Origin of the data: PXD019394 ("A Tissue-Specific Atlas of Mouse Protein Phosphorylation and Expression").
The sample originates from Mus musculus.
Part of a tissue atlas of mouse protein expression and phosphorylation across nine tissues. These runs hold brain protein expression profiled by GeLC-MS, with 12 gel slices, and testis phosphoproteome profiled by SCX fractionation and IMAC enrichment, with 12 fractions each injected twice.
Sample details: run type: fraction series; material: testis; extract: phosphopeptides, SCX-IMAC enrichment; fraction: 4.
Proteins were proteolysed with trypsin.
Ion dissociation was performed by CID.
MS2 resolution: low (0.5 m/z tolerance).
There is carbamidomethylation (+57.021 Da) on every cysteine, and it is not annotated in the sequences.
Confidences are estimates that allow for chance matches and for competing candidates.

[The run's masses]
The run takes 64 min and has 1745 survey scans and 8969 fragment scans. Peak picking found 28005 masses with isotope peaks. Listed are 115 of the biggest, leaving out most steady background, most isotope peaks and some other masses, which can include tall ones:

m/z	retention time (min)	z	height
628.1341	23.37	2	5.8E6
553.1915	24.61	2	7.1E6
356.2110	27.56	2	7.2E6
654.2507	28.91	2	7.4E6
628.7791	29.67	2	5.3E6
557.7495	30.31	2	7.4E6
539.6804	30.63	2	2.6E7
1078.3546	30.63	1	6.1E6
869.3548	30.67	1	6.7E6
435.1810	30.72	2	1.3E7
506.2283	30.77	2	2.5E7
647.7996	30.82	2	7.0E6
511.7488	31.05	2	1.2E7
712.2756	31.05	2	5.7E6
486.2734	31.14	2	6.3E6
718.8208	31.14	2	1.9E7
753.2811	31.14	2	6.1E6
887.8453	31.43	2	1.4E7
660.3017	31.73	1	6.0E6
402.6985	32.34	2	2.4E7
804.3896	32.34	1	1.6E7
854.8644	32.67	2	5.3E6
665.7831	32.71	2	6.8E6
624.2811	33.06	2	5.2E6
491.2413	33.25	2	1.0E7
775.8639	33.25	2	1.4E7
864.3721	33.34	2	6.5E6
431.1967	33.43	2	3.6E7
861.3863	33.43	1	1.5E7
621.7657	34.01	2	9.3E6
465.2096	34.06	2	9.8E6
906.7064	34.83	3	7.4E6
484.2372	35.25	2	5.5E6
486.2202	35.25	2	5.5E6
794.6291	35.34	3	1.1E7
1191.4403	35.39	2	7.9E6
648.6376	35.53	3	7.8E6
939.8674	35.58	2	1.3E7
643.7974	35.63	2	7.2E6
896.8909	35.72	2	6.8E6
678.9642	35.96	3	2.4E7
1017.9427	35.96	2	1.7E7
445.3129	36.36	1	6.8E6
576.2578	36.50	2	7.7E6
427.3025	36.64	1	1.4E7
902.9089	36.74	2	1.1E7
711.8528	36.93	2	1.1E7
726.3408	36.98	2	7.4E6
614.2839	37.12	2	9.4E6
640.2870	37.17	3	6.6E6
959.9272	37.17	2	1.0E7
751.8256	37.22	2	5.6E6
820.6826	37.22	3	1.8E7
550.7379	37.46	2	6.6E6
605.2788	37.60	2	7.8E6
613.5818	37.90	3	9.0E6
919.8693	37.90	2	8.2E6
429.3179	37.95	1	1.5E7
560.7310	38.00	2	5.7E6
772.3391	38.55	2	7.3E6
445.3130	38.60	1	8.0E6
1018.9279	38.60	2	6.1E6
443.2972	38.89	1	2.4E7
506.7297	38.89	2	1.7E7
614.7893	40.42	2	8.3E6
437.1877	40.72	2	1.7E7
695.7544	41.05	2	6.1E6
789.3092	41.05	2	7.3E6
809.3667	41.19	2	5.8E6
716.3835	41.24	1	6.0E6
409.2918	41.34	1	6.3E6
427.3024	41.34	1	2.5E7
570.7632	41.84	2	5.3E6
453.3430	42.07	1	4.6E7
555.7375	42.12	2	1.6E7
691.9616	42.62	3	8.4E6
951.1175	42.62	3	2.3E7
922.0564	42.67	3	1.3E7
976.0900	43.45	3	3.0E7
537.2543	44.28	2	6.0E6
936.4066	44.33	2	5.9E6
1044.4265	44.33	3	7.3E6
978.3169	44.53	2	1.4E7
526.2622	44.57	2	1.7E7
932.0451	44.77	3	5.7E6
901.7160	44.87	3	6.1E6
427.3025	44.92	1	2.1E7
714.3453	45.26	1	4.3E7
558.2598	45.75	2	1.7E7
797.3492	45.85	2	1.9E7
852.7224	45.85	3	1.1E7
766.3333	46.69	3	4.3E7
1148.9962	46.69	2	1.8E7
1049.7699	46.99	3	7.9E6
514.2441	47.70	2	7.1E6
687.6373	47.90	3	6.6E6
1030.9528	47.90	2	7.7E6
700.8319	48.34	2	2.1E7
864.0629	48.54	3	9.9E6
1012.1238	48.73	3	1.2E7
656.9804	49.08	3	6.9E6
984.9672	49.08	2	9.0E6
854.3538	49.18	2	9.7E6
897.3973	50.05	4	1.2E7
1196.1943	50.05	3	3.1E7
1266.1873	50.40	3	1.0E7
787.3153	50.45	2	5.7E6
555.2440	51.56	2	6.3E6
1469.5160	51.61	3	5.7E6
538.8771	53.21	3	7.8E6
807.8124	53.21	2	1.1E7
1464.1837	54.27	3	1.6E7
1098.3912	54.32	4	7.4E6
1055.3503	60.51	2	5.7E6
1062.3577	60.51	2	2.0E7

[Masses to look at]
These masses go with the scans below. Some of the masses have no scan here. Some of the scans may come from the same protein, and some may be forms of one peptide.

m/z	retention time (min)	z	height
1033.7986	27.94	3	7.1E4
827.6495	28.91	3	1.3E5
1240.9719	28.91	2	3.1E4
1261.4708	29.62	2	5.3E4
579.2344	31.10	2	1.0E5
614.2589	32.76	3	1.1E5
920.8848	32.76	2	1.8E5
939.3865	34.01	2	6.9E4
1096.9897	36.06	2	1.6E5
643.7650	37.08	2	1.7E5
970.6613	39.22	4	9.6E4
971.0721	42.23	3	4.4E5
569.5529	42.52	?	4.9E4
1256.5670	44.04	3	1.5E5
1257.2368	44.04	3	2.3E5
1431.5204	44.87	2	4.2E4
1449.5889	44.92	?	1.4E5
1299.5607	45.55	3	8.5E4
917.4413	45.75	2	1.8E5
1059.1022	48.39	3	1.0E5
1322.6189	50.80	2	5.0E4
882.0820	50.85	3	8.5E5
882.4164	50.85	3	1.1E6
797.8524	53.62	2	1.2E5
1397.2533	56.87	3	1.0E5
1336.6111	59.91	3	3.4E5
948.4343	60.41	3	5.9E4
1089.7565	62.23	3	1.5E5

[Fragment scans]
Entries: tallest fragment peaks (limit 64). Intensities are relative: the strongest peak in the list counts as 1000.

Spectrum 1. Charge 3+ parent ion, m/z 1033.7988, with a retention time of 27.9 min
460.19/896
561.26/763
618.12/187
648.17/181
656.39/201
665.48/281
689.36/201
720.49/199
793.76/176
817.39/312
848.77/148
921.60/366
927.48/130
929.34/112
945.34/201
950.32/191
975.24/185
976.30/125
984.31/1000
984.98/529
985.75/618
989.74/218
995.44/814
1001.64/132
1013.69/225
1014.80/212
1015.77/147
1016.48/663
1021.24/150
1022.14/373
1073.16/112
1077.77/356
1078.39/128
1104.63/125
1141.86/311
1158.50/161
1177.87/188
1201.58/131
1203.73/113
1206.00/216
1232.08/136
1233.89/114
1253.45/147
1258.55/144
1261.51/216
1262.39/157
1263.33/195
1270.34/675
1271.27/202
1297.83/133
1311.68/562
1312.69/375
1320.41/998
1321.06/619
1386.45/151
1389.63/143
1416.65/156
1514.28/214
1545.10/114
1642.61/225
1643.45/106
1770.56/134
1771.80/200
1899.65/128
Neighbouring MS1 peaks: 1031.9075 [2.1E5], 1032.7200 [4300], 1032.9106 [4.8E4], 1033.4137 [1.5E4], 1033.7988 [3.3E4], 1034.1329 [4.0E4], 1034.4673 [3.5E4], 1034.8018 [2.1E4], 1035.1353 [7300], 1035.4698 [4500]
What each peak is:
* 460.19 = y4
* 561.26 = y5
* 689.36 = y6
* 817.39 = y7
* 945.34 = y8
* 1201.58 = y10
* 665.48 = y11(2+)
* 793.76 = y13(2+)
* 921.60 = y15(2+)
* 985.75 = y16(2+)
* 1177.87 = y19(2+)
* 618.12 = b5
* 1258.55 = b10
* 1386.45 = b11
* 1642.61 = b13
* 950.32 = b15(2+)
* 1077.77 = b17(2+)
* 1141.86 = b18(2+)
* 1206.00 = b19(2+)
* 1270.34 = b20(2+)
* 1321.06 = b21(2+)
* 927.48 = y8-H2O
* 720.49 = y12-H2O(2+)
* 1104.63 = y18-H2O(2+)
* 984.31 = b8-H2O
* 1416.65 = b12-H3PO4
* 1311.68 = b21-H2O(2+)
* 1643.45 = b13 isotope
Leading candidate: S(ph)PPQQQQQQQQQQQQQQQQQTPGMR
Confidence: almost certain
Source protein: Rho GTPase-activating protein 17 (Arhgap17, Q3UIA2)

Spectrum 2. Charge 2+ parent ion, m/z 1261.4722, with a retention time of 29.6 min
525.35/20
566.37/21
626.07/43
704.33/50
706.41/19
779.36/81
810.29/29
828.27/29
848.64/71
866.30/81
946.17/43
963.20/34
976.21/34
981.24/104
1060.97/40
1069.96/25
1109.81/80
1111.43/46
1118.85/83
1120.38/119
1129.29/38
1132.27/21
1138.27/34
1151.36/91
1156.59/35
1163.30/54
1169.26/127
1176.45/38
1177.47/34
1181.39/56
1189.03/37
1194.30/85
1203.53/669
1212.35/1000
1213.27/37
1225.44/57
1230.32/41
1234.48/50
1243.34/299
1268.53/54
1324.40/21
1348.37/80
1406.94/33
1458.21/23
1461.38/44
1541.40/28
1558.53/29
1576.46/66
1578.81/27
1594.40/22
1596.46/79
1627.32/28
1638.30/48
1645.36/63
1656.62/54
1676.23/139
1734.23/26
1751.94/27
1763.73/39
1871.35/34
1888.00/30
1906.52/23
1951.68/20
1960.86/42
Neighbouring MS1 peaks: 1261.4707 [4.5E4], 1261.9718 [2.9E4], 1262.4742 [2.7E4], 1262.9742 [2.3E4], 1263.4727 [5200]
What each peak is:
* 779.36 = y6
* 866.30 = y7
* 981.24 = y8
* 1181.39 = y10
* 1268.53 = y11
* 1596.46 = y14
* 1763.73 = y15
* 1951.68 = y17
* 1118.85 = y20(2+)
* 1541.40 = b15
* 1656.62 = b16
* 704.33 = y5-H2O
* 1069.96 = y20-H3PO4(2+)
* 1109.81 = y20-H2O(2+)
* 1120.38 = y21-H3PO4(2+)
* 828.27 = b9-H3PO4
* 1156.59 = b12-H3PO4
* 1243.34 = b13-H3PO4
* 1558.53 = b16-H3PO4
* 1960.86 = b20-H3PO4
* 1169.26 = y21(2+) or y22-H3PO4(2+)
* 1212.35 = precursor-H3PO4(2+)
Leading candidate: SPTPSTTSS(ph)PCASEADSGEEECR
Confidence: about even
Other possibilities: SPTPSTTSSPCAS(ph)EADSGEEECR (less likely); SPTPSTTS(ph)SPCASEADSGEEECR (less likely)
Source protein: Protein phosphatase Slingshot homolog 2 (Ssh2, Q5SW75)

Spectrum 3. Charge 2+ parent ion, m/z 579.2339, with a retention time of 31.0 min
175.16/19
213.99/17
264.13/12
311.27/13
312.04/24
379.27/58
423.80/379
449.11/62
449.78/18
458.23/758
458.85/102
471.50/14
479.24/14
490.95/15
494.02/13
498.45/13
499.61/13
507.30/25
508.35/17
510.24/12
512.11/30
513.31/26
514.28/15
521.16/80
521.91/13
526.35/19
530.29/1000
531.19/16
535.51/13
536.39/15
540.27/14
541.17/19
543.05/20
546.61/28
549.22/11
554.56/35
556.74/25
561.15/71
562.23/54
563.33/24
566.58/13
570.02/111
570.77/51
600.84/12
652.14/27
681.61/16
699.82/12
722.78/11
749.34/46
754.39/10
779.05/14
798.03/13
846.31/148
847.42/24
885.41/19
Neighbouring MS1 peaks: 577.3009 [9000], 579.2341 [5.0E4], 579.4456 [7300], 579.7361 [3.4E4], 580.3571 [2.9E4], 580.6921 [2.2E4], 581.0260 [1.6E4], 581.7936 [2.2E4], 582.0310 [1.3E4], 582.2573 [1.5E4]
What each peak is:
* 379.27 = y3
* 652.14 = y6
* 749.34 = y7
* 846.31 = y8
* 423.80 = y8(2+)
* 507.30 = y9(2+)
* 312.04 = b3
* 458.23 = y9-H3PO4(2+)
* 213.99 = b3-H3PO4
* 479.24 = b6-H3PO4
* 885.41 = b10-H3PO4
* 530.29 = precursor-H3PO4(2+)
* 570.02 = precursor-H2O(2+)
* 847.42 = y8 isotope
Leading candidate: SGS(ph)PPASDGFR
Confidence: almost certain
Source protein: Ubiquitin carboxyl-terminal hydrolase 53 (Usp53, P15975)

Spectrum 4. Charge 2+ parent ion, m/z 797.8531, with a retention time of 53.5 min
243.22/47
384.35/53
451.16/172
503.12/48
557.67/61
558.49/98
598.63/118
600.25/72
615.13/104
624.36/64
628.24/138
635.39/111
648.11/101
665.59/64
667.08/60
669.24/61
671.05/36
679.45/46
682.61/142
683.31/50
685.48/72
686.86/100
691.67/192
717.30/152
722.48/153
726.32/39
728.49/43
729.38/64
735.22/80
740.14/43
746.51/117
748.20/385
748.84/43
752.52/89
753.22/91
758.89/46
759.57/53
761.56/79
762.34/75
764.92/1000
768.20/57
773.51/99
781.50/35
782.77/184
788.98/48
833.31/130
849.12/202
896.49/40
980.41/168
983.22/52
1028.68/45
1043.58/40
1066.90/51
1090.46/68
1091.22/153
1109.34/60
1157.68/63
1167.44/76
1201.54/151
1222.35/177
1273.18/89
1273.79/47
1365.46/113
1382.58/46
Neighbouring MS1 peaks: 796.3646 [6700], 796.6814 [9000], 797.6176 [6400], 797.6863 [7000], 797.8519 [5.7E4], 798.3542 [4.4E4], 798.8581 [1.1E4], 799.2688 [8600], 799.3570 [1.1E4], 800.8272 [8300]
What each peak is:
* 451.16 = y3
* 746.51 = y5
* 833.31 = y6
* 980.41 = y7
* 1109.34 = y8
* 1222.35 = y9
* 1382.58 = y10
* 691.67 = y10(2+)
* 615.13 = b5
* 849.12 = b7
* 648.11 = y5-H3PO4
* 735.22 = y6-H3PO4
* 1091.22 = y8-H2O
* 1365.46 = y10-NH3
* 788.98 = precursor-H2O(2+)
Leading candidate: VICLEFSS(ph)QEFR
Confidence: highly likely
Source protein: Protein phosphatase Slingshot homolog 2 (Ssh2, Q5SW75)

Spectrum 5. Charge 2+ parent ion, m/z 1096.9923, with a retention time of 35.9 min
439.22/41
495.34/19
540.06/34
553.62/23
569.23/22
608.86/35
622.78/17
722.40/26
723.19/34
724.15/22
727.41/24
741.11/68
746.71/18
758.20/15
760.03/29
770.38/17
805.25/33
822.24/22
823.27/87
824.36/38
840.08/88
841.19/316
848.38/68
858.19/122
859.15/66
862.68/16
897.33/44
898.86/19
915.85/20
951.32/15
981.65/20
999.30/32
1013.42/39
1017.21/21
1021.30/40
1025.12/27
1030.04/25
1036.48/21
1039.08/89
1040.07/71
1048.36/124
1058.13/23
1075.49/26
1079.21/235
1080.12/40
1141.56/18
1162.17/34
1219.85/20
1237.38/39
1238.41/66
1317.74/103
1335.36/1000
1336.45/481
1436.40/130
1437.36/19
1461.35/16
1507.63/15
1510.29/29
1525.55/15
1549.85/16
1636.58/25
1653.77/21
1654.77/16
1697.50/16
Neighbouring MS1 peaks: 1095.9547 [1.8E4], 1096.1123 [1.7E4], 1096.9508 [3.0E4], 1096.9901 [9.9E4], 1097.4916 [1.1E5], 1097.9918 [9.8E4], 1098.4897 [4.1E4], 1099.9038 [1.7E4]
What each peak is:
* 439.22 = y3
* 540.06 = y4
* 1013.42 = y8
* 1238.41 = y10
* 1335.36 = y11
* 1436.40 = y12
* 858.19 = b8
* 1525.55 = b14
* 1653.77 = b15
* 1237.38 = y11-H3PO4
* 841.19 = b8-NH3
* 1636.58 = b15-NH3
* 840.08 = y14(2+) or b8-H2O
* 1048.36 = precursor-H3PO4(2+)
* 859.15 = b8 isotope
* 1336.45 = y11 isotope
* 1437.36 = y12 isotope
* 1654.77 = b15 isotope
Leading candidate: AVTENELTPPQDETQTS(ph)PR
Confidence: highly likely
Source protein: SUMO-interacting motif-containing protein 1 (Simc1, E9Q6E9)

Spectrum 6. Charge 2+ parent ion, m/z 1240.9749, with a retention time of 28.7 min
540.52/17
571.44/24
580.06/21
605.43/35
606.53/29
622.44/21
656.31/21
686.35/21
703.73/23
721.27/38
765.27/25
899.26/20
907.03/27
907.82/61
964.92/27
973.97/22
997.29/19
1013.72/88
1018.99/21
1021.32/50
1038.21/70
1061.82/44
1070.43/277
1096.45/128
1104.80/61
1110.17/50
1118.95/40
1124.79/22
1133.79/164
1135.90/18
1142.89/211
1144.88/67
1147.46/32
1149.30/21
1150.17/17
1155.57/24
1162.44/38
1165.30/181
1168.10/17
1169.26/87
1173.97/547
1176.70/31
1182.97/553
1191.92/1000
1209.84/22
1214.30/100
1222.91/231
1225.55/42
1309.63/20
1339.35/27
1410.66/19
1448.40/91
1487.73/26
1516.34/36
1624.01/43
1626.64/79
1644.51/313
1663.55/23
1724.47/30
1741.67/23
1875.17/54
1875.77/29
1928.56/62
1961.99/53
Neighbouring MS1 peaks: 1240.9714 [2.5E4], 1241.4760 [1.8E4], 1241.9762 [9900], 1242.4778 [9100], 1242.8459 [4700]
What each peak is:
* 907.82 = y8
* 1142.89 = b10
* 1487.73 = b13
* 703.73 = y6-H2O
* 1124.79 = b10-H2O
* 1191.92 = precursor-H3PO4(2+)
Leading candidate: SSS(ph)LSNT(ph)PHASEESSVDEDQSK
Confidence: less likely
Other possibilities: S(ph)SSLSNT(ph)PHASEESSVDEDQSK (less likely); S(ph)SSLS(ph)NTPHASEESSVDEDQSK (less likely); SSS(ph)LS(ph)NTPHASEESSVDEDQSK (less likely)
Source protein: Protein phosphatase Slingshot homolog 2 (Ssh2, Q5SW75), if the peptide is right

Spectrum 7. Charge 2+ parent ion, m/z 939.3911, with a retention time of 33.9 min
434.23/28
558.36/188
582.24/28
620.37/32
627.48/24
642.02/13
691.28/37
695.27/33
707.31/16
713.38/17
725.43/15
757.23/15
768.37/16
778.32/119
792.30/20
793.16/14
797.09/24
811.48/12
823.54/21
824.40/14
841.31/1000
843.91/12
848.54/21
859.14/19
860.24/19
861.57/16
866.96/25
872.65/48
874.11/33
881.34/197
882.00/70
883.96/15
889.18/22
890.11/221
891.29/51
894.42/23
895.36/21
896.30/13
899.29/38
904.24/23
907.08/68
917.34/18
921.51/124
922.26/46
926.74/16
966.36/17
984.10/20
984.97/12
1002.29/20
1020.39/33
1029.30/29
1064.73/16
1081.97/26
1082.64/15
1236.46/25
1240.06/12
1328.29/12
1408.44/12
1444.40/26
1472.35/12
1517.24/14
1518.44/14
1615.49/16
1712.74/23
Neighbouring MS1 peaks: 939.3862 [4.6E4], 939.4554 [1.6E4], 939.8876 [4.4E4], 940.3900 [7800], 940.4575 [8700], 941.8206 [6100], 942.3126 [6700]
What each peak is:
* 434.23 = y4
* 620.37 = y6
* 691.28 = y7
* 778.32 = y8
* 1020.39 = y10
* 1236.46 = y12
* 1444.40 = b14
* 841.31 = b8-NH3
* 889.18 = b9-H3PO4
* 1002.29 = b10-H3PO4
* 890.11 = precursor-H3PO4(2+)
Leading candidate: GTNS(ph)SDSEELSAGESVTK
Confidence: about even
Other possibilities: GTNSS(ph)DSEELSAGESVTK (less likely); GTNSSDS(ph)EELSAGESVTK (less likely)
Source protein: AT-rich interactive domain-containing protein 4B (Arid4b, A2CG63)

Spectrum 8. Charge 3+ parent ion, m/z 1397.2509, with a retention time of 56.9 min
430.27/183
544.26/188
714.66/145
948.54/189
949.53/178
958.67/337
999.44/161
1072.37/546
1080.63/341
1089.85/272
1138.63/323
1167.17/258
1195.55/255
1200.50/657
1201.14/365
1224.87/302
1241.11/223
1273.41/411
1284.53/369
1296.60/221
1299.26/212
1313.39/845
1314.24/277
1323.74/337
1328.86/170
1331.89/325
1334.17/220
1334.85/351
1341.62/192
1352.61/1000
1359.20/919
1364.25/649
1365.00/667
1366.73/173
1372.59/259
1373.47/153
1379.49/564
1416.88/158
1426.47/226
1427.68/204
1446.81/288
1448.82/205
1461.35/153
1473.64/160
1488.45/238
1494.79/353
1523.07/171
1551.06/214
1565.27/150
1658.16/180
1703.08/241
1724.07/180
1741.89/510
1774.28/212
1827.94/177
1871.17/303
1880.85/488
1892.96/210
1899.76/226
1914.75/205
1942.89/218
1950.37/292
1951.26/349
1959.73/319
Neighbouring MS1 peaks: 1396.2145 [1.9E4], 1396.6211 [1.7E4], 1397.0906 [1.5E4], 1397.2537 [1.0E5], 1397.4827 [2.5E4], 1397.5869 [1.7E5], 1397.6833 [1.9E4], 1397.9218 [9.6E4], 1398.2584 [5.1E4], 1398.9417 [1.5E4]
What each peak is:
* 430.27 = y4
* 1072.37 = y9
* 1200.50 = y10
* 1426.47 = y12
* 1741.89 = y15
* 1334.85 = y34(3+)
* 1195.55 = b10
* 1138.63 = b19(2+)
* 1167.17 = b20(2+)
* 1224.87 = b21(2+)
* 1494.79 = b26(2+)
* 1703.08 = b29(2+)
* 1959.73 = b34(2+)
* 1448.82 = y26-H3PO4(2+)
* 1379.49 = b12-H2O
* 1089.85 = b19-H3PO4(2+)
* 1871.17 = b32-H2O(2+)
* 1899.76 = b33-H2O(2+)
* 1950.37 = b34-H2O(2+)
* 1296.60 = y11-NH3 or y33-H2O(3+)
* 1313.39 = y23(2+) or y11
* 1364.25 = precursor-H3PO4(3+)
Leading candidate: DAPS(ph)REGWTDSDS(ph)PEQEEVGDDAELLQCQLQLGTPR as its M+1 isotope
Confidence: about even
Other possibilities: DAPSREGWTDS(ph)DS(ph)PEQEEVGDDAELLQCQLQLGTPR as its M+1 isotope (less likely); DAPSREGWT(ph)DSDS(ph)PEQEEVGDDAELLQCQLQLGTPR as its M+1 isotope (less likely); DAPS(ph)REGWTDS(ph)DSPEQEEVGDDAELLQCQLQLGTPR as its M+1 isotope (less likely)
Source protein: Telomeric repeat-binding factor 1 (Terf1, P70371), if the peptide is right

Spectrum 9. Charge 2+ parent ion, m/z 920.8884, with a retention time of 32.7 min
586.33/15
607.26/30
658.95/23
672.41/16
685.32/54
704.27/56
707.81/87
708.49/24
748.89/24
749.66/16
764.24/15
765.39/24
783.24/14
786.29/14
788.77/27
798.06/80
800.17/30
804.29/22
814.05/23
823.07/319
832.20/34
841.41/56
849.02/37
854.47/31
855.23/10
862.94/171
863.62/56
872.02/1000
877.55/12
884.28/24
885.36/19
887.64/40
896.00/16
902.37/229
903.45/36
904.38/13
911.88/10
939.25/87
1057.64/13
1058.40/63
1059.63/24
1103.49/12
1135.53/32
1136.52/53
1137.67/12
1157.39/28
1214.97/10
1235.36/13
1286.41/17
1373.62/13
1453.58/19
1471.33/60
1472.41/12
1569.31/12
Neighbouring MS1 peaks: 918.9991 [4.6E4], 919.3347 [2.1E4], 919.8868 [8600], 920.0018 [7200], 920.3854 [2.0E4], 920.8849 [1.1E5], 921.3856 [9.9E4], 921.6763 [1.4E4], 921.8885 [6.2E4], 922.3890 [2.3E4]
What each peak is:
* 607.26 = y5
* 902.37 = y8
* 1058.40 = y9
* 1157.39 = y10
* 707.81 = y13(2+)
* 849.02 = y15(2+)
* 939.25 = b9
* 804.29 = y8-H3PO4
* 884.28 = y8-H2O
* 658.95 = y13-H3PO4(2+)
* 685.32 = b8-H3PO4
* 841.41 = b9-H3PO4
* 1136.52 = b12-H3PO4
* 872.02 = precursor-H3PO4(2+)
* 903.45 = y8 isotope
* 1137.67 = b12-H3PO4 isotope
Leading candidate: SGS(ph)DAGEVRPPTPAS(ph)PR
Confidence: highly likely
Other possibilities: S(ph)GSDAGEVRPPTPAS(ph)PR (less likely)
Source protein: Signal-induced proliferation-associated protein 1 (Sipa1, P46062)

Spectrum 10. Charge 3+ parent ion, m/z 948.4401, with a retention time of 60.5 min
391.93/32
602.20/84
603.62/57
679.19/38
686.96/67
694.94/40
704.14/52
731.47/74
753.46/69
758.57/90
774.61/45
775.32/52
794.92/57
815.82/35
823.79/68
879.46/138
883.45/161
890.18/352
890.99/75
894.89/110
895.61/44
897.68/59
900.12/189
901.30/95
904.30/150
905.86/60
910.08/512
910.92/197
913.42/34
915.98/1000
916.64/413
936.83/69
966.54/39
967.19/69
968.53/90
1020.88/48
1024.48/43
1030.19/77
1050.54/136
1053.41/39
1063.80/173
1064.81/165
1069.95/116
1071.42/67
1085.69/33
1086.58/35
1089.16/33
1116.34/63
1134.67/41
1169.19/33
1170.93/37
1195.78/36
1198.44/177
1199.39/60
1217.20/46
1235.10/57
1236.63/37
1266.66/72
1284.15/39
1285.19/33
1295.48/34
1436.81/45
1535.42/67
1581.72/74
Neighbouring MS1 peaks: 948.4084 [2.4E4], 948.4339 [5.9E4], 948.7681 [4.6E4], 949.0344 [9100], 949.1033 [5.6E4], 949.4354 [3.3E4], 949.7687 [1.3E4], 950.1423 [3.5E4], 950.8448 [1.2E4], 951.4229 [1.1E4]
What each peak is:
* 731.47 = y12(2+)
* 1198.44 = b10
* 1295.48 = b11
* 1581.72 = b14
* 900.12 = b23(3+)
* 1116.34 = y9-H2O
* 894.89 = y16-H3PO4(2+)
* 968.53 = y17-H3PO4(2+)
* 1053.41 = b9-NH3
* 890.18 = b16-H3PO4(2+)
* 602.20 = y5 or b5
* 915.98 = precursor-H3PO4(3+)
* 1199.39 = b10 isotope
Leading candidate: (pyro)-QTELFAHFIQPSAQKS(ph)PTS(ph)PLNMK
Confidence: more likely than not
Other possibilities: (pyro)-QTELFAHFIQPSAQKS(ph)PT(ph)SPLNMK (less likely)
Source protein: SWI/SNF-related matrix-associated actin-dependent regulator of chromatin subfamily A member 1 (Smarca1, Q6PGB8), if the peptide is right

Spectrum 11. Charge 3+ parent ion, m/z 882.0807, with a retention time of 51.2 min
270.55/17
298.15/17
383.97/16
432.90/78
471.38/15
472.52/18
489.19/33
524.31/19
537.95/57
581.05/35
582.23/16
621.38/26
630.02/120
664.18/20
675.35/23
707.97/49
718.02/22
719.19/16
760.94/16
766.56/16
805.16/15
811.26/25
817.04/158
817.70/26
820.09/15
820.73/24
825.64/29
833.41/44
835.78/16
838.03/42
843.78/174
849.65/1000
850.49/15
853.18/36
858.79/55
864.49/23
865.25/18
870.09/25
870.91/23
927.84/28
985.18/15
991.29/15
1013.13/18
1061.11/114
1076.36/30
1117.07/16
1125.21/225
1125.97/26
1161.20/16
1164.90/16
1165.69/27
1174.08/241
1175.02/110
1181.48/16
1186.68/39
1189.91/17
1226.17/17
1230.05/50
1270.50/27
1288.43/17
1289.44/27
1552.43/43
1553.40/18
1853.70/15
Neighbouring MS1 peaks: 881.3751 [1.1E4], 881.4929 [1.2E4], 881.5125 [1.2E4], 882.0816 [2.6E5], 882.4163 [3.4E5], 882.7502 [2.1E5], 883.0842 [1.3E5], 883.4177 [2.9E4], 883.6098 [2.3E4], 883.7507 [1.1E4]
What each peak is:
* 864.49 = y7
* 432.90 = y7(2+)
* 537.95 = y9(2+)
* 630.02 = y11(2+)
* 870.09 = y15(2+)
* 927.84 = y16(2+)
* 1061.11 = y19(2+)
* 707.97 = y19(3+)
* 1174.08 = y21(2+)
* 621.38 = b6
* 581.05 = y11-H3PO4(2+)
* 664.18 = y12-H3PO4(2+)
* 1125.21 = y21-H3PO4(2+)
* 1186.68 = b23-H3PO4(2+)
* 849.65 = precursor-H3PO4(3+)
Leading candidate: APEPEPGLDLSLS(ph)PSPLPES(ph)PKAR
Confidence: highly likely
Other possibilities: APEPEPGLDLSLSPS(ph)PLPES(ph)PKAR (less likely)
Source protein: Protein phosphatase 1 regulatory subunit 35 (Ppp1r35, Q9D8C8)

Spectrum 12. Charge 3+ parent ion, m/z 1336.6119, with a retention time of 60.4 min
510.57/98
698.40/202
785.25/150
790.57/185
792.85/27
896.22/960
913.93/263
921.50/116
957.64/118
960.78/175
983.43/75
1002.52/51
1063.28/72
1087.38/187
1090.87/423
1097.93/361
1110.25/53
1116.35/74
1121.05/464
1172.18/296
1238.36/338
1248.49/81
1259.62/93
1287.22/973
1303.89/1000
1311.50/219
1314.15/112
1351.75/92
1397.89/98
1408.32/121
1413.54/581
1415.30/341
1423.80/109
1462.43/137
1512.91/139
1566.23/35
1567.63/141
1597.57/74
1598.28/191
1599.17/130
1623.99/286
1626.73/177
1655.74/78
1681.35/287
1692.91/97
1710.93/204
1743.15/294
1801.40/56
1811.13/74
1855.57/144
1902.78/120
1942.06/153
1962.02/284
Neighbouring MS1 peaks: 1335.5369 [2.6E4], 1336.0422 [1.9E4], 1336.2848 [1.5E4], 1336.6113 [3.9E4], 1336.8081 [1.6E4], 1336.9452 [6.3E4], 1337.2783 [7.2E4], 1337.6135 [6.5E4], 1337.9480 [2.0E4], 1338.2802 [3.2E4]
What each peak is: -
Leading candidate: unassigned

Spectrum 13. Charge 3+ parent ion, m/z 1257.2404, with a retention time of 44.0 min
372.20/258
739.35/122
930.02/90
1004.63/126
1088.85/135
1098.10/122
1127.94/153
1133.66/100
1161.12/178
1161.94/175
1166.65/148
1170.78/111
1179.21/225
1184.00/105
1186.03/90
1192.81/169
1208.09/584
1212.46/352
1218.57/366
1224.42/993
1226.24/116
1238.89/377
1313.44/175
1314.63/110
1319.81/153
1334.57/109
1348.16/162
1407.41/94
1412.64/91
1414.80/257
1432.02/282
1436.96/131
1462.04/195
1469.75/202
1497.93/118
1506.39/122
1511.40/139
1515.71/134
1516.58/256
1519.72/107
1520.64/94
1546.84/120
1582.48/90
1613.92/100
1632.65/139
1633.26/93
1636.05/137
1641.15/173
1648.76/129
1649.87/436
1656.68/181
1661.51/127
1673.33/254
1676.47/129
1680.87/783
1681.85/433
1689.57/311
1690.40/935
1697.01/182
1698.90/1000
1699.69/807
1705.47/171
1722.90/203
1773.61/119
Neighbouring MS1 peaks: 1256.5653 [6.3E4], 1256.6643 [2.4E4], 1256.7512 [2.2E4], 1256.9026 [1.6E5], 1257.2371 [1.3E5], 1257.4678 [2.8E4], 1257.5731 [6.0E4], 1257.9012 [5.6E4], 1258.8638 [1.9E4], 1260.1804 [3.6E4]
What each peak is:
* 372.20 = y3
* 1319.81 = y14
* 1179.21 = y26(2+)
* 1432.02 = y30(2+)
* 1705.47 = y35(2+)
* 739.35 = b8
* 1698.90 = b36(2+)
* 1506.39 = y31-H2O(2+)
* 1633.26 = b35-H2O(2+)
* 1649.87 = b36-H3PO4(2+)
* 1334.57 = b29-H3PO4(2+) or y29-H3PO4(2+)
* 1656.68 = y34(2+) or y35-H3PO4(2+)
Leading candidate: AVGMPSPVS(ph)PKLS(ph)PGNSGSYSSGGSSASASGSSVTIPQK as its M+2 isotope
Confidence: less likely
Other possibilities: AVGMPSPVS(ph)PKLSPGNSGSYSSGGSSASASGSS(ph)VTIPQK as its M+2 isotope (less likely); AVGMPSPVS(ph)PKLSPGNSGSYSSGGSSASASGS(ph)SVTIPQK as its M+2 isotope (less likely)
Source protein: AF4/FMR2 family member 4 (Aff4, Q9ESC8), if the peptide is right

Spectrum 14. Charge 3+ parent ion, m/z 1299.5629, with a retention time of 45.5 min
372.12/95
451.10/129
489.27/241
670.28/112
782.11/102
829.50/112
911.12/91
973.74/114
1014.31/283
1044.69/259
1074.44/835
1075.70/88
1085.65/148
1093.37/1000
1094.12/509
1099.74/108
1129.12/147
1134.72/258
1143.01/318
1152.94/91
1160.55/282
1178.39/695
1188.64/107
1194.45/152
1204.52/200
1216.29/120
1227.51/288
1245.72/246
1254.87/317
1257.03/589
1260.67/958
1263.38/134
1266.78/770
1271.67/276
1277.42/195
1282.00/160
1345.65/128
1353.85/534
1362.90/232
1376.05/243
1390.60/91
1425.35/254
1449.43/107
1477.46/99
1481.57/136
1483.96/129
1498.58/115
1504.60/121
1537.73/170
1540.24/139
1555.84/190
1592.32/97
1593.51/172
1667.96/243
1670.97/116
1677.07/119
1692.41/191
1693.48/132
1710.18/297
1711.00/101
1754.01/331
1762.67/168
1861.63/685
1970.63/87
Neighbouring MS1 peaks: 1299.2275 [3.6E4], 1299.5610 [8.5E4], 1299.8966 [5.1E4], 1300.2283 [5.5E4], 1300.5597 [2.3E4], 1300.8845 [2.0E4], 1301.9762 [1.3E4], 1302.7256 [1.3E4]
What each peak is:
* 670.28 = y7
* 489.27 = y10(2+)
* 1074.44 = y11
* 1345.65 = y14
* 1093.37 = y22(2+)
* 1143.01 = y23(2+)
* 1178.39 = y24(2+)
* 1271.67 = y25(2+)
* 1075.70 = y31(3+)
* 1677.07 = y32(2+)
* 1670.97 = b32(2+)
* 1861.63 = b36(2+)
* 1667.96 = y32-H2O(2+)
* 1362.90 = b26-H3PO4(2+)
* 1762.67 = b35-H3PO4(2+)
* 1044.69 = y22-H3PO4(2+) or y21(2+)
* 1593.51 = b31-H3PO4(2+) or b14-H2O
* 1266.78 = precursor-H3PO4(3+)
Leading candidate: ESPDDQQEAEQPWAVPS(ph)HAGGSS(ph)PSSPPPLGGNAPVR as its M+1 isotope
Confidence: less likely
Other possibilities: ESPDDQQEAEQPWAVPSHAGGSS(ph)PSS(ph)PPPLGGNAPVR as its M+1 isotope (less likely); ESPDDQQEAEQPWAVPSHAGGS(ph)S(ph)PSSPPPLGGNAPVR as its M+1 isotope (less likely); ESPDDQQEAEQPWAVPS(ph)HAGGSSPSS(ph)PPPLGGNAPVR as its M+1 isotope (less likely)
Source protein: Protein scribble homolog (Scrib, Q80U72), if the peptide is right

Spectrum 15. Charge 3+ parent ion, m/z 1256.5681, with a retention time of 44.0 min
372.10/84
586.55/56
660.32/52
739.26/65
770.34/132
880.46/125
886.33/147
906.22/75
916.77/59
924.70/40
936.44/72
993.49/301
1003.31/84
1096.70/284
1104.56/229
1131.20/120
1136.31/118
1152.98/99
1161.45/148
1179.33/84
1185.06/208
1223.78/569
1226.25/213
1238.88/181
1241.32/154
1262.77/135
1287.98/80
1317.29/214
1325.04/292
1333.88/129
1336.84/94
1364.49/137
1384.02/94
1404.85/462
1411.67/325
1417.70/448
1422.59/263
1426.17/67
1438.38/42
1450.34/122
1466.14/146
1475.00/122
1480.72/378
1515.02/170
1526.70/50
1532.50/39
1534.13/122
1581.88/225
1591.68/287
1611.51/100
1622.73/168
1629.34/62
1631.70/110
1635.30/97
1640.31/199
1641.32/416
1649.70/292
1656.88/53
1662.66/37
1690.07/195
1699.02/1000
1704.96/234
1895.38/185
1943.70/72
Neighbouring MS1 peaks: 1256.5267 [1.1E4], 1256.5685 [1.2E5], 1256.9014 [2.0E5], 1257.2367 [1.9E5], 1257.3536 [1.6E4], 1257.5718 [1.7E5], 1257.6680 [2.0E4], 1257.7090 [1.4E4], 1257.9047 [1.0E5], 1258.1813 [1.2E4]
What each peak is:
* 372.10 = y3
* 586.55 = y5
* 1161.45 = y12
* 660.32 = y14(2+)
* 1179.33 = y26(2+)
* 1262.77 = y27(2+)
* 1515.02 = y31(2+)
* 739.26 = b8
* 906.22 = b9
* 1411.67 = b13
* 1152.98 = b23(2+)
* 1591.68 = b34(2+)
* 1699.02 = b36(2+)
* 1466.14 = y31-H3PO4(2+)
* 1581.88 = b16-H3PO4
* 1662.66 = b16-NH3
* 1417.70 = b30-H2O(2+)
* 1649.70 = b36-H3PO4(2+)
* 1480.72 = a14
* 1003.31 = b10 or y10
* 1223.78 = precursor-H3PO4(3+)
Leading candidate: AVGMPSPVS(ph)PKLS(ph)PGNSGSYSSGGSSASASGSSVTIPQK
Confidence: less likely
Other possibilities: AVGMPSPVSPKLS(ph)PGNSGSYS(ph)SGGSSASASGSSVTIPQK (less likely); AVGMPSPVSPKLS(ph)PGNSGSYSS(ph)GGSSASASGSSVTIPQK (less likely); AVGMPSPVSPKLS(ph)PGNSGS(ph)YSSGGSSASASGSSVTIPQK (less likely)
Source protein: AF4/FMR2 family member 4 (Aff4, Q9ESC8), if the peptide is right

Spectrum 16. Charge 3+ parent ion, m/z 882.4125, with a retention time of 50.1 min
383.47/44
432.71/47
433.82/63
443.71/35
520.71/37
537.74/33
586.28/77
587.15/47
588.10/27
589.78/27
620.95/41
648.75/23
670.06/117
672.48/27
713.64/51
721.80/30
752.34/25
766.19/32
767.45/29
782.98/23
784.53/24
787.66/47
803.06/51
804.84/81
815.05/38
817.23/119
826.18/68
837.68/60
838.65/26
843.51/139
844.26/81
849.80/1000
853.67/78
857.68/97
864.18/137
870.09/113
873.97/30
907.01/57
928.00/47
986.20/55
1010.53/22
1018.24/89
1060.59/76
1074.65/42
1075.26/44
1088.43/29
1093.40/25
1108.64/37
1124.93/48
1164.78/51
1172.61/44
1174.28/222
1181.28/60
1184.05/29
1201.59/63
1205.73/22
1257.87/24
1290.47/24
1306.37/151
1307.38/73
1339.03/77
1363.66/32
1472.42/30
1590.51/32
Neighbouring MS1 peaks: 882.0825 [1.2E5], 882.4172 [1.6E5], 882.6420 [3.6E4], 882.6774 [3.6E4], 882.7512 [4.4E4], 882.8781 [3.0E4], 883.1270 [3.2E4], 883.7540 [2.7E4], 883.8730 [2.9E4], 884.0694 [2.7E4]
What each peak is:
* 864.18 = y7
* 537.74 = y9(2+)
* 670.06 = y11(2+)
* 870.09 = y15(2+)
* 1174.28 = y21(2+)
* 1306.37 = b13
* 766.19 = y7-H3PO4
* 1124.93 = y21-H3PO4(2+)
* 1088.43 = b11-H2O
* 804.84 = y14-NH3(2+) or y14-H2O(2+)
* 849.80 = precursor-H3PO4(3+)
* 1307.38 = b13 isotope
Leading candidate: APEPEPGLDLSLSPS(ph)PLPES(ph)PKAR as its M+1 isotope
Confidence: more likely than not
Other possibilities: APEPEPGLDLSLS(ph)PSPLPES(ph)PKAR as its M+1 isotope (less likely)
Source protein: Protein phosphatase 1 regulatory subunit 35 (Ppp1r35, Q9D8C8), if the peptide is right

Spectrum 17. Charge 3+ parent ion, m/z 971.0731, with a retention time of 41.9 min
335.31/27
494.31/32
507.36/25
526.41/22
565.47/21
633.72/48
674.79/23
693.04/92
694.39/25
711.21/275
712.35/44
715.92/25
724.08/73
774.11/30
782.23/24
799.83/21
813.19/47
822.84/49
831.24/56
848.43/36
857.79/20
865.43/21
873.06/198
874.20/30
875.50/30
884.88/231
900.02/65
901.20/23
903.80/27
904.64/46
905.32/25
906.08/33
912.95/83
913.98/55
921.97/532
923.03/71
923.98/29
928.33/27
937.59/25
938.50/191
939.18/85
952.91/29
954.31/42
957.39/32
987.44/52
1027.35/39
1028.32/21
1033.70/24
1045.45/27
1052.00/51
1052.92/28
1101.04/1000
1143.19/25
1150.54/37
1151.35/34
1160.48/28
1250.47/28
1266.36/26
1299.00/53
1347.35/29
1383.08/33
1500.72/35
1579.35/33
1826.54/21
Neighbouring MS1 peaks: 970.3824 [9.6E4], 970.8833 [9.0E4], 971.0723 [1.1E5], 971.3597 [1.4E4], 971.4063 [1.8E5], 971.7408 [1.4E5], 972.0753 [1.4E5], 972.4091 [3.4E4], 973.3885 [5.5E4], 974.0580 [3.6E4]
What each peak is:
* 987.44 = y9
* 494.31 = y9(2+)
* 884.88 = y15(2+)
* 1101.04 = y19(2+)
* 711.21 = b7
* 865.43 = b9
* 1383.08 = b25(2+)
* 507.36 = y5-H2O
* 1150.54 = y10-H2O
* 674.79 = y12-H3PO4(2+)
* 1052.00 = y19-H3PO4(2+)
* 694.39 = b7-NH3
* 848.43 = b9-NH3
* 1045.45 = b11-H3PO4
* 938.50 = precursor-H3PO4(3+)
* 712.35 = b7 isotope
* 1151.35 = y10-H2O isotope
Leading candidate: LGEQGPEPGPT(ph)PPQT(ph)PT(ph)PPST(ph)PPLAK
Confidence: more likely than not
Other possibilities: LGEQGPEPGPT(ph)PPQT(ph)PT(ph)PPS(ph)TPPLAK (less likely)
Source protein: Rho GTPase-activating protein 17 (Arhgap17, Q3UIA2)

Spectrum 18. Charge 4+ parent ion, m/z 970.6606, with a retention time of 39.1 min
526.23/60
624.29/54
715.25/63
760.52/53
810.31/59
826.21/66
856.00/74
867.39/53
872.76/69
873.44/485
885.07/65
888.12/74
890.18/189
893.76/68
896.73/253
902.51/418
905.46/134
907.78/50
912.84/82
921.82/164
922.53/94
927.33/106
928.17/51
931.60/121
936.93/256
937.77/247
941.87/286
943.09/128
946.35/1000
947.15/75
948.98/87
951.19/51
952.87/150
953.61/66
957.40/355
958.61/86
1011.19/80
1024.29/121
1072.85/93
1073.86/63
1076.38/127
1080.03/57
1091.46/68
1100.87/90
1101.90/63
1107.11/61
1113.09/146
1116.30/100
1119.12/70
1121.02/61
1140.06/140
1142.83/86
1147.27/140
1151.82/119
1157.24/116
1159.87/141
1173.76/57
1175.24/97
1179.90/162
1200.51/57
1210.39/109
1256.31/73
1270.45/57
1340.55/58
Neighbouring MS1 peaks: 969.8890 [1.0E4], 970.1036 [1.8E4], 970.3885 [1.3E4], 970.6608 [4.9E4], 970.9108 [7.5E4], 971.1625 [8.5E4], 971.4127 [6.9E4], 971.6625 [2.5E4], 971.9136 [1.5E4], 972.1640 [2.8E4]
What each peak is:
* 624.29 = y10(2+)
* 1072.85 = y18(2+)
* 1116.30 = y19(2+)
* 1159.87 = y20(2+)
* 1210.39 = y21(2+)
* 902.51 = y24(3+)
* 526.23 = b5
* 810.31 = b7
* 1091.46 = b21-H3PO4(2+)
* 1076.38 = b20(2+) or y28(3+)
* 946.35 = precursor-H3PO4(4+)
Leading candidate: (ac)-ALVTVQRS(ph)PTPSTTSSPCASEADS(ph)GEEECRSQPR
Confidence: less likely
Other possibilities: (ac)-ALVTVQRS(ph)PTPSTTSSPCAS(ph)EADSGEEECRSQPR (less likely); (ac)-ALVTVQRS(ph)PTPSTTSSPCASEADSGEEECRS(ph)QPR (less likely); (ac)-ALVTVQRSPT(ph)PSTTSSPCASEADS(ph)GEEECRSQPR (less likely)
Source protein: Protein phosphatase Slingshot homolog 2 (Ssh2, Q5SW75), if the peptide is right

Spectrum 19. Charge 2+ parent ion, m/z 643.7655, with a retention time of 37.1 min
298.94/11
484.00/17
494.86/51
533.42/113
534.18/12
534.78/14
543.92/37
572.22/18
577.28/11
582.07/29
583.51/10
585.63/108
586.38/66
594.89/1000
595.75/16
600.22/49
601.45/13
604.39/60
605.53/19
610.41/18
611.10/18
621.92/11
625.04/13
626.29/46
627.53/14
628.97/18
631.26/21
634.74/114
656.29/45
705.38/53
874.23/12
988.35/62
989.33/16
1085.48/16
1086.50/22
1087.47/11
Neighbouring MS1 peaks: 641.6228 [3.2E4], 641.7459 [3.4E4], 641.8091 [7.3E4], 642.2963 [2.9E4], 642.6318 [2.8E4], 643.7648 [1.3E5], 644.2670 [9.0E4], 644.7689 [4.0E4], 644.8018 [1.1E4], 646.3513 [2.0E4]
What each peak is:
* 533.42 = y4
* 604.39 = y5
* 705.38 = y6
* 988.35 = y9
* 494.86 = y9(2+)
* 582.07 = b5
* 586.38 = y5-H2O
* 656.29 = b7-H3PO4
* 594.89 = precursor-H3PO4(2+)
* 634.74 = precursor-H2O(2+)
* 605.53 = y5 isotope
* 989.33 = y9 isotope
Leading candidate: MS(ph)PGETAPFNR
Confidence: highly likely
Source protein: 1-phosphatidylinositol 4,5-bisphosphate phosphodiesterase epsilon-1 (Plce1, Q8K4S1)

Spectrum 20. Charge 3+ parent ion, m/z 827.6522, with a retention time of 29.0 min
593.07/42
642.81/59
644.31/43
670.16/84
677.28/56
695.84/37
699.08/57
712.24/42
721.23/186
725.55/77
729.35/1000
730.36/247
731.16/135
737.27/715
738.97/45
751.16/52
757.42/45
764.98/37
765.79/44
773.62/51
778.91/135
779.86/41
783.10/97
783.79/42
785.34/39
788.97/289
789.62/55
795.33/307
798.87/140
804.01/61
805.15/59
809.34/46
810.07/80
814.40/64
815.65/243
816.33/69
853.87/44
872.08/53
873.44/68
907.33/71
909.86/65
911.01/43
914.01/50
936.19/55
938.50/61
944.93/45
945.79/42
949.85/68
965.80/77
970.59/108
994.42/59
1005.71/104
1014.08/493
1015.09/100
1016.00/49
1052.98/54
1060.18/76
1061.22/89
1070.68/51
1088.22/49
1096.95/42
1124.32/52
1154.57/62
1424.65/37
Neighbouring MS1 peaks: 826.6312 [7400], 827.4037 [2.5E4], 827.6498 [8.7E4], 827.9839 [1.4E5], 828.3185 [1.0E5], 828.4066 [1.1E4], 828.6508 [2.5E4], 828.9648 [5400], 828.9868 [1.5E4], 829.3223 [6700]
What each peak is:
* 721.23 = y6
* 907.33 = y8
* 994.42 = y9
* 970.59 = y17(2+)
* 1014.08 = y18(2+)
* 1070.68 = y19(2+)
* 757.42 = b7
* 938.50 = b17(2+)
* 738.97 = b14-H3PO4(2+)
* 778.91 = b14-H2O(2+)
* 729.35 = a7
* 795.33 = precursor-H3PO4(3+)
Leading candidate: S(ph)SSLSNTPHAS(ph)EESSVDEDQSK
Confidence: less likely
Other possibilities: SS(ph)SLSNTPHAS(ph)EESSVDEDQSK (less likely); SSS(ph)LSNTPHAS(ph)EESSVDEDQSK (less likely); SS(ph)SLSNTPHASEES(ph)SVDEDQSK (less likely)
Source protein: Protein phosphatase Slingshot homolog 2 (Ssh2, Q5SW75), if the peptide is right

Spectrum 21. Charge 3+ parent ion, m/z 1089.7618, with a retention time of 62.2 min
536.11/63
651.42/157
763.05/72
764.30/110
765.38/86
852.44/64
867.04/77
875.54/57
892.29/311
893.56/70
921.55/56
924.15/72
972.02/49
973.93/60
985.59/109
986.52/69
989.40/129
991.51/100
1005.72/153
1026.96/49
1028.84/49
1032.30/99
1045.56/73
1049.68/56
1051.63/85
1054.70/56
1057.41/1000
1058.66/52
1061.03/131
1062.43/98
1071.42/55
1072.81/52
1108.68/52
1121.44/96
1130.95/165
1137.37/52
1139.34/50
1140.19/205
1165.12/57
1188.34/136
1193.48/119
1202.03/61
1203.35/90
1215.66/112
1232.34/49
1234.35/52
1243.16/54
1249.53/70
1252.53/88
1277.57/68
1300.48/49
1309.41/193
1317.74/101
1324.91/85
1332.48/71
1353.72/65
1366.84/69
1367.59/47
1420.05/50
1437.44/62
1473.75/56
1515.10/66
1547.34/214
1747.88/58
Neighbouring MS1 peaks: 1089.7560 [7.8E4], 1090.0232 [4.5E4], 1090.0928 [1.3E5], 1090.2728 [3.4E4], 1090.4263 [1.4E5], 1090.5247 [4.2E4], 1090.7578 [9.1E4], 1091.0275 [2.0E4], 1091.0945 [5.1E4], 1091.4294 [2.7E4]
What each peak is:
* 536.11 = y4
* 651.42 = y5
* 764.30 = y6
* 892.29 = y7
* 991.51 = y8
* 1062.43 = y9
* 1193.48 = y10
* 1188.34 = b20(2+)
* 1252.53 = b21(2+)
* 1309.41 = b22(2+)
* 1473.75 = b25(2+)
* 1547.34 = b26(2+)
* 1249.53 = y22-H3PO4(2+)
* 867.04 = b15-H3PO4(2+)
* 924.15 = b16-H3PO4(2+)
* 1317.74 = b23-H3PO4(2+)
* 1203.35 = b21-H3PO4(2+) or b10-NH3
* 1057.41 = precursor-H3PO4(3+)
Leading candidate: S(ph)ECSQASCTES(ph)KSEVDEMAVQLDDVFR
Confidence: less likely
Other possibilities: S(ph)ECSQASCTESKS(ph)EVDEMAVQLDDVFR (less likely); S(ph)ECSQAS(ph)CTESKSEVDEMAVQLDDVFR (less likely); SECS(ph)QAS(ph)CTESKSEVDEMAVQLDDVFR (less likely)
Source protein: MORC family CW-type zinc finger protein 3 (Morc3, F7BJB9), if the peptide is right

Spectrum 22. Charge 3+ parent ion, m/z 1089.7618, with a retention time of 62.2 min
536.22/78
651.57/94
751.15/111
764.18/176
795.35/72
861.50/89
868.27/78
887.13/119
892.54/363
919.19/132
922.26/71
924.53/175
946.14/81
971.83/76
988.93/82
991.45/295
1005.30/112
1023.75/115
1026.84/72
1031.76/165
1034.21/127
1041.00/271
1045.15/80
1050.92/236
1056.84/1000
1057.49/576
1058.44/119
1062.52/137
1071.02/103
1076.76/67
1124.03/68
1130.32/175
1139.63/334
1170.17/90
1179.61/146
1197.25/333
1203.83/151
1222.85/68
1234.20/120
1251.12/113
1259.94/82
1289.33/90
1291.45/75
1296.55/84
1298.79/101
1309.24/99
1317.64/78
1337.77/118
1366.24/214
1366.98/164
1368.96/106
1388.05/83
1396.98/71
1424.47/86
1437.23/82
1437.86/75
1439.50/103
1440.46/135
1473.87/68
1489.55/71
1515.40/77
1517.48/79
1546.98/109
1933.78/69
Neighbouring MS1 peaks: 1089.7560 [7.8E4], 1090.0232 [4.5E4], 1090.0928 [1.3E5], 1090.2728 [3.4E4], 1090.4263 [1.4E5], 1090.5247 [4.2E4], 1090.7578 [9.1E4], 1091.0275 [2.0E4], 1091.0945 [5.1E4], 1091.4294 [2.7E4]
What each peak is:
* 536.22 = y4
* 764.18 = y6
* 892.54 = y7
* 991.45 = y8
* 1062.52 = y9
* 1222.85 = y21(2+)
* 1034.21 = y26(3+)
* 1515.40 = b12
* 1309.24 = b22(2+)
* 1366.98 = b23(2+)
* 1473.87 = b25(2+)
* 1546.98 = b26(2+)
* 1396.98 = y24-H2O(2+)
* 1437.23 = y25-H3PO4(2+)
* 1289.33 = b11-H3PO4
* 924.53 = b16-H3PO4(2+)
* 988.93 = b17-H3PO4(2+)
* 1139.63 = b20-H3PO4(2+)
* 1203.83 = b21-H3PO4(2+)
* 1259.94 = b22-H3PO4(2+)
* 1317.64 = b23-H3PO4(2+)
* 1130.32 = b19-NH3(2+) or b19-H2O(2+)
* 1179.61 = y20(2+) or b20-H2O(2+)
* 1424.47 = b25-H3PO4(2+) or b24(2+)
* 1056.84 = precursor-H3PO4(3+)
Leading candidate: S(ph)ECS(ph)QASCTESKSEVDEMAVQLDDVFR
Confidence: less likely
Other possibilities: SECS(ph)QAS(ph)CTESKSEVDEMAVQLDDVFR (less likely); S(ph)ECSQAS(ph)CTESKSEVDEMAVQLDDVFR (less likely); SECS(ph)QASCTESKS(ph)EVDEMAVQLDDVFR (less likely)
Source protein: MORC family CW-type zinc finger protein 3 (Morc3, F7BJB9), if the peptide is right

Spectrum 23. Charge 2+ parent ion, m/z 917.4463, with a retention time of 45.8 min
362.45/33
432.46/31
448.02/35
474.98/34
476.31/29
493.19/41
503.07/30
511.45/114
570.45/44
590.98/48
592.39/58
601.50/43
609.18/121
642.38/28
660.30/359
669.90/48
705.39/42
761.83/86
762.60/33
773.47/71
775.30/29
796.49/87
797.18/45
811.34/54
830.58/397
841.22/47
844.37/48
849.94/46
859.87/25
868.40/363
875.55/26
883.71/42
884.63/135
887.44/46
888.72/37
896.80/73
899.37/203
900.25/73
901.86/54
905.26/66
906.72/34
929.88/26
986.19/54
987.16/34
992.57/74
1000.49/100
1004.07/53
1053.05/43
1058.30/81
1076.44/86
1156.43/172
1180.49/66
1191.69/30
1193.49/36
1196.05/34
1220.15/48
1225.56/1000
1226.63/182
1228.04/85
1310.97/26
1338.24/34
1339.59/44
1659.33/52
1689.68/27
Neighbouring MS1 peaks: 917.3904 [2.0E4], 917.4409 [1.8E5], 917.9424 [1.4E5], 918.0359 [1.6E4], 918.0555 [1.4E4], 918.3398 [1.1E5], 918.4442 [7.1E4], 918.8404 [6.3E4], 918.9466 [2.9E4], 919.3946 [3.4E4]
What each peak is:
* 476.31 = y4
* 660.30 = y6
* 773.47 = y7
* 830.58 = y8
* 1000.49 = y10
* 1225.56 = y12
* 669.90 = y13(2+)
* 761.83 = y15(2+)
* 1689.68 = y16
* 609.18 = b6
* 905.26 = b9
* 642.38 = y6-H2O
* 796.49 = y16-H3PO4(2+)
* 511.45 = b6-H3PO4
* 887.44 = b9-H2O
* 1076.44 = b12-H3PO4
* 1156.43 = b12-H2O
* 868.40 = precursor-H3PO4(2+)
* 1226.63 = y12 isotope
Leading candidate: SGS(ph)PSLPQAVGLPSEATR
Confidence: highly likely
Source protein: RAD51-associated protein 1 (Rad51ap1, Q8C551)

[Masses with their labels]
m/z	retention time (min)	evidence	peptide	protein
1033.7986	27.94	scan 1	S(ph)PPQQQQQQQQQQQQQQQQQTPGMR	Arhgap17
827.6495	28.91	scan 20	S(ph)SSLSNTPHAS(ph)EESSVDEDQSK (only a guess)	Ssh2, if the peptide is right
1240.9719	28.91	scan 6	SSS(ph)LSNT(ph)PHASEESSVDEDQSK (only a guess)	Ssh2, if the peptide is right
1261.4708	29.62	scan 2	SPTPSTTSS(ph)PCASEADSGEEECR (site uncertain)	Ssh2
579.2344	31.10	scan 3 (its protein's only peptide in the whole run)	SGS(ph)PPASDGFR	Usp53 (rests on one peptide)
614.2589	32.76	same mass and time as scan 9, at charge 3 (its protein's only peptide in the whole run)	SGS(ph)DAGEVRPPTPAS(ph)PR (site uncertain)	Sipa1 (rests on one peptide)
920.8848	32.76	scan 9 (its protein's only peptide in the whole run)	SGS(ph)DAGEVRPPTPAS(ph)PR (site uncertain)	Sipa1 (rests on one peptide)
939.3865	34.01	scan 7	GTNS(ph)SDSEELSAGESVTK (site uncertain)	Arid4b
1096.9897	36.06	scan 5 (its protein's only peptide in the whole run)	AVTENELTPPQDETQTS(ph)PR	Simc1 (rests on one peptide)
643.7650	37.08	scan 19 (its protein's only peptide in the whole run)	MS(ph)PGETAPFNR	Plce1 (rests on one peptide)
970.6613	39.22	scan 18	(ac)-ALVTVQRS(ph)PTPSTTSSPCASEADS(ph)GEEECRSQPR (only a guess)	Ssh2, if the peptide is right
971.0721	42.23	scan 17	LGEQGPEPGPT(ph)PPQT(ph)PT(ph)PPST(ph)PPLAK (site uncertain)	Arhgap17
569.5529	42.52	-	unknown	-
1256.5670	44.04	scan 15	AVGMPSPVS(ph)PKLS(ph)PGNSGSYSSGGSSASASGSSVTIPQK (only a guess)	Aff4, if the peptide is right
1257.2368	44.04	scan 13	AVGMPSPVS(ph)PKLS(ph)PGNSGSYSSGGSSASASGSSVTIPQK as its M+2 isotope (only a guess)	Aff4, if the peptide is right
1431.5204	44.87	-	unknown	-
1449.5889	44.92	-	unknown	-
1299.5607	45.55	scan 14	ESPDDQQEAEQPWAVPS(ph)HAGGSS(ph)PSSPPPLGGNAPVR as its M+1 isotope (only a guess)	Scrib, if the peptide is right
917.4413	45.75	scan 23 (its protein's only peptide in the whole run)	SGS(ph)PSLPQAVGLPSEATR	Rad51ap1 (rests on one peptide)
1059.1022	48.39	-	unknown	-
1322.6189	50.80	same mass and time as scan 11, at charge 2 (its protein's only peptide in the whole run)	APEPEPGLDLSLS(ph)PSPLPES(ph)PKAR (site uncertain)	Ppp1r35 (rests on one peptide)
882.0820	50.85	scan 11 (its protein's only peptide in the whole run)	APEPEPGLDLSLS(ph)PSPLPES(ph)PKAR (site uncertain)	Ppp1r35 (rests on one peptide)
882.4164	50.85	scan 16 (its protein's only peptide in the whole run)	APEPEPGLDLSLSPS(ph)PLPES(ph)PKAR as its M+1 isotope (uncertain)	Ppp1r35, if the peptide is right (rests on one peptide)
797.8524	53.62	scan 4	VICLEFSS(ph)QEFR	Ssh2
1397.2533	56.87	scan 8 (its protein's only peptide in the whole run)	DAPS(ph)REGWTDSDS(ph)PEQEEVGDDAELLQCQLQLGTPR as its M+1 isotope (only a guess)	Terf1, if the peptide is right (rests on one peptide)
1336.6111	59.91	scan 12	unknown	-
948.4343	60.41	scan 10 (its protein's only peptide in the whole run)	(pyro)-QTELFAHFIQPSAQKS(ph)PTS(ph)PLNMK (uncertain)	Smarca1, if the peptide is right (rests on one peptide)
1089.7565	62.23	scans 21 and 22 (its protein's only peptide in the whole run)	S(ph)ECS(ph)QASCTESKSEVDEMAVQLDDVFR (only a guess)	Morc3, if the peptide is right (rests on one peptide)

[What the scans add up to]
- Scans 1 and 17: 2 peptides of Rho GTPase-activating protein 17 (Arhgap17, Q3UIA2). These scans cover residues 671-695 and 720-745 of its 846 residues.
- Scans 2 and 4: 2 peptides of Protein phosphatase Slingshot homolog 2 (Ssh2, Q5SW75). These scans cover residues 9-31 and 527-538 of its 1423 residues. Scans 6, 18 and 20 may belong here too.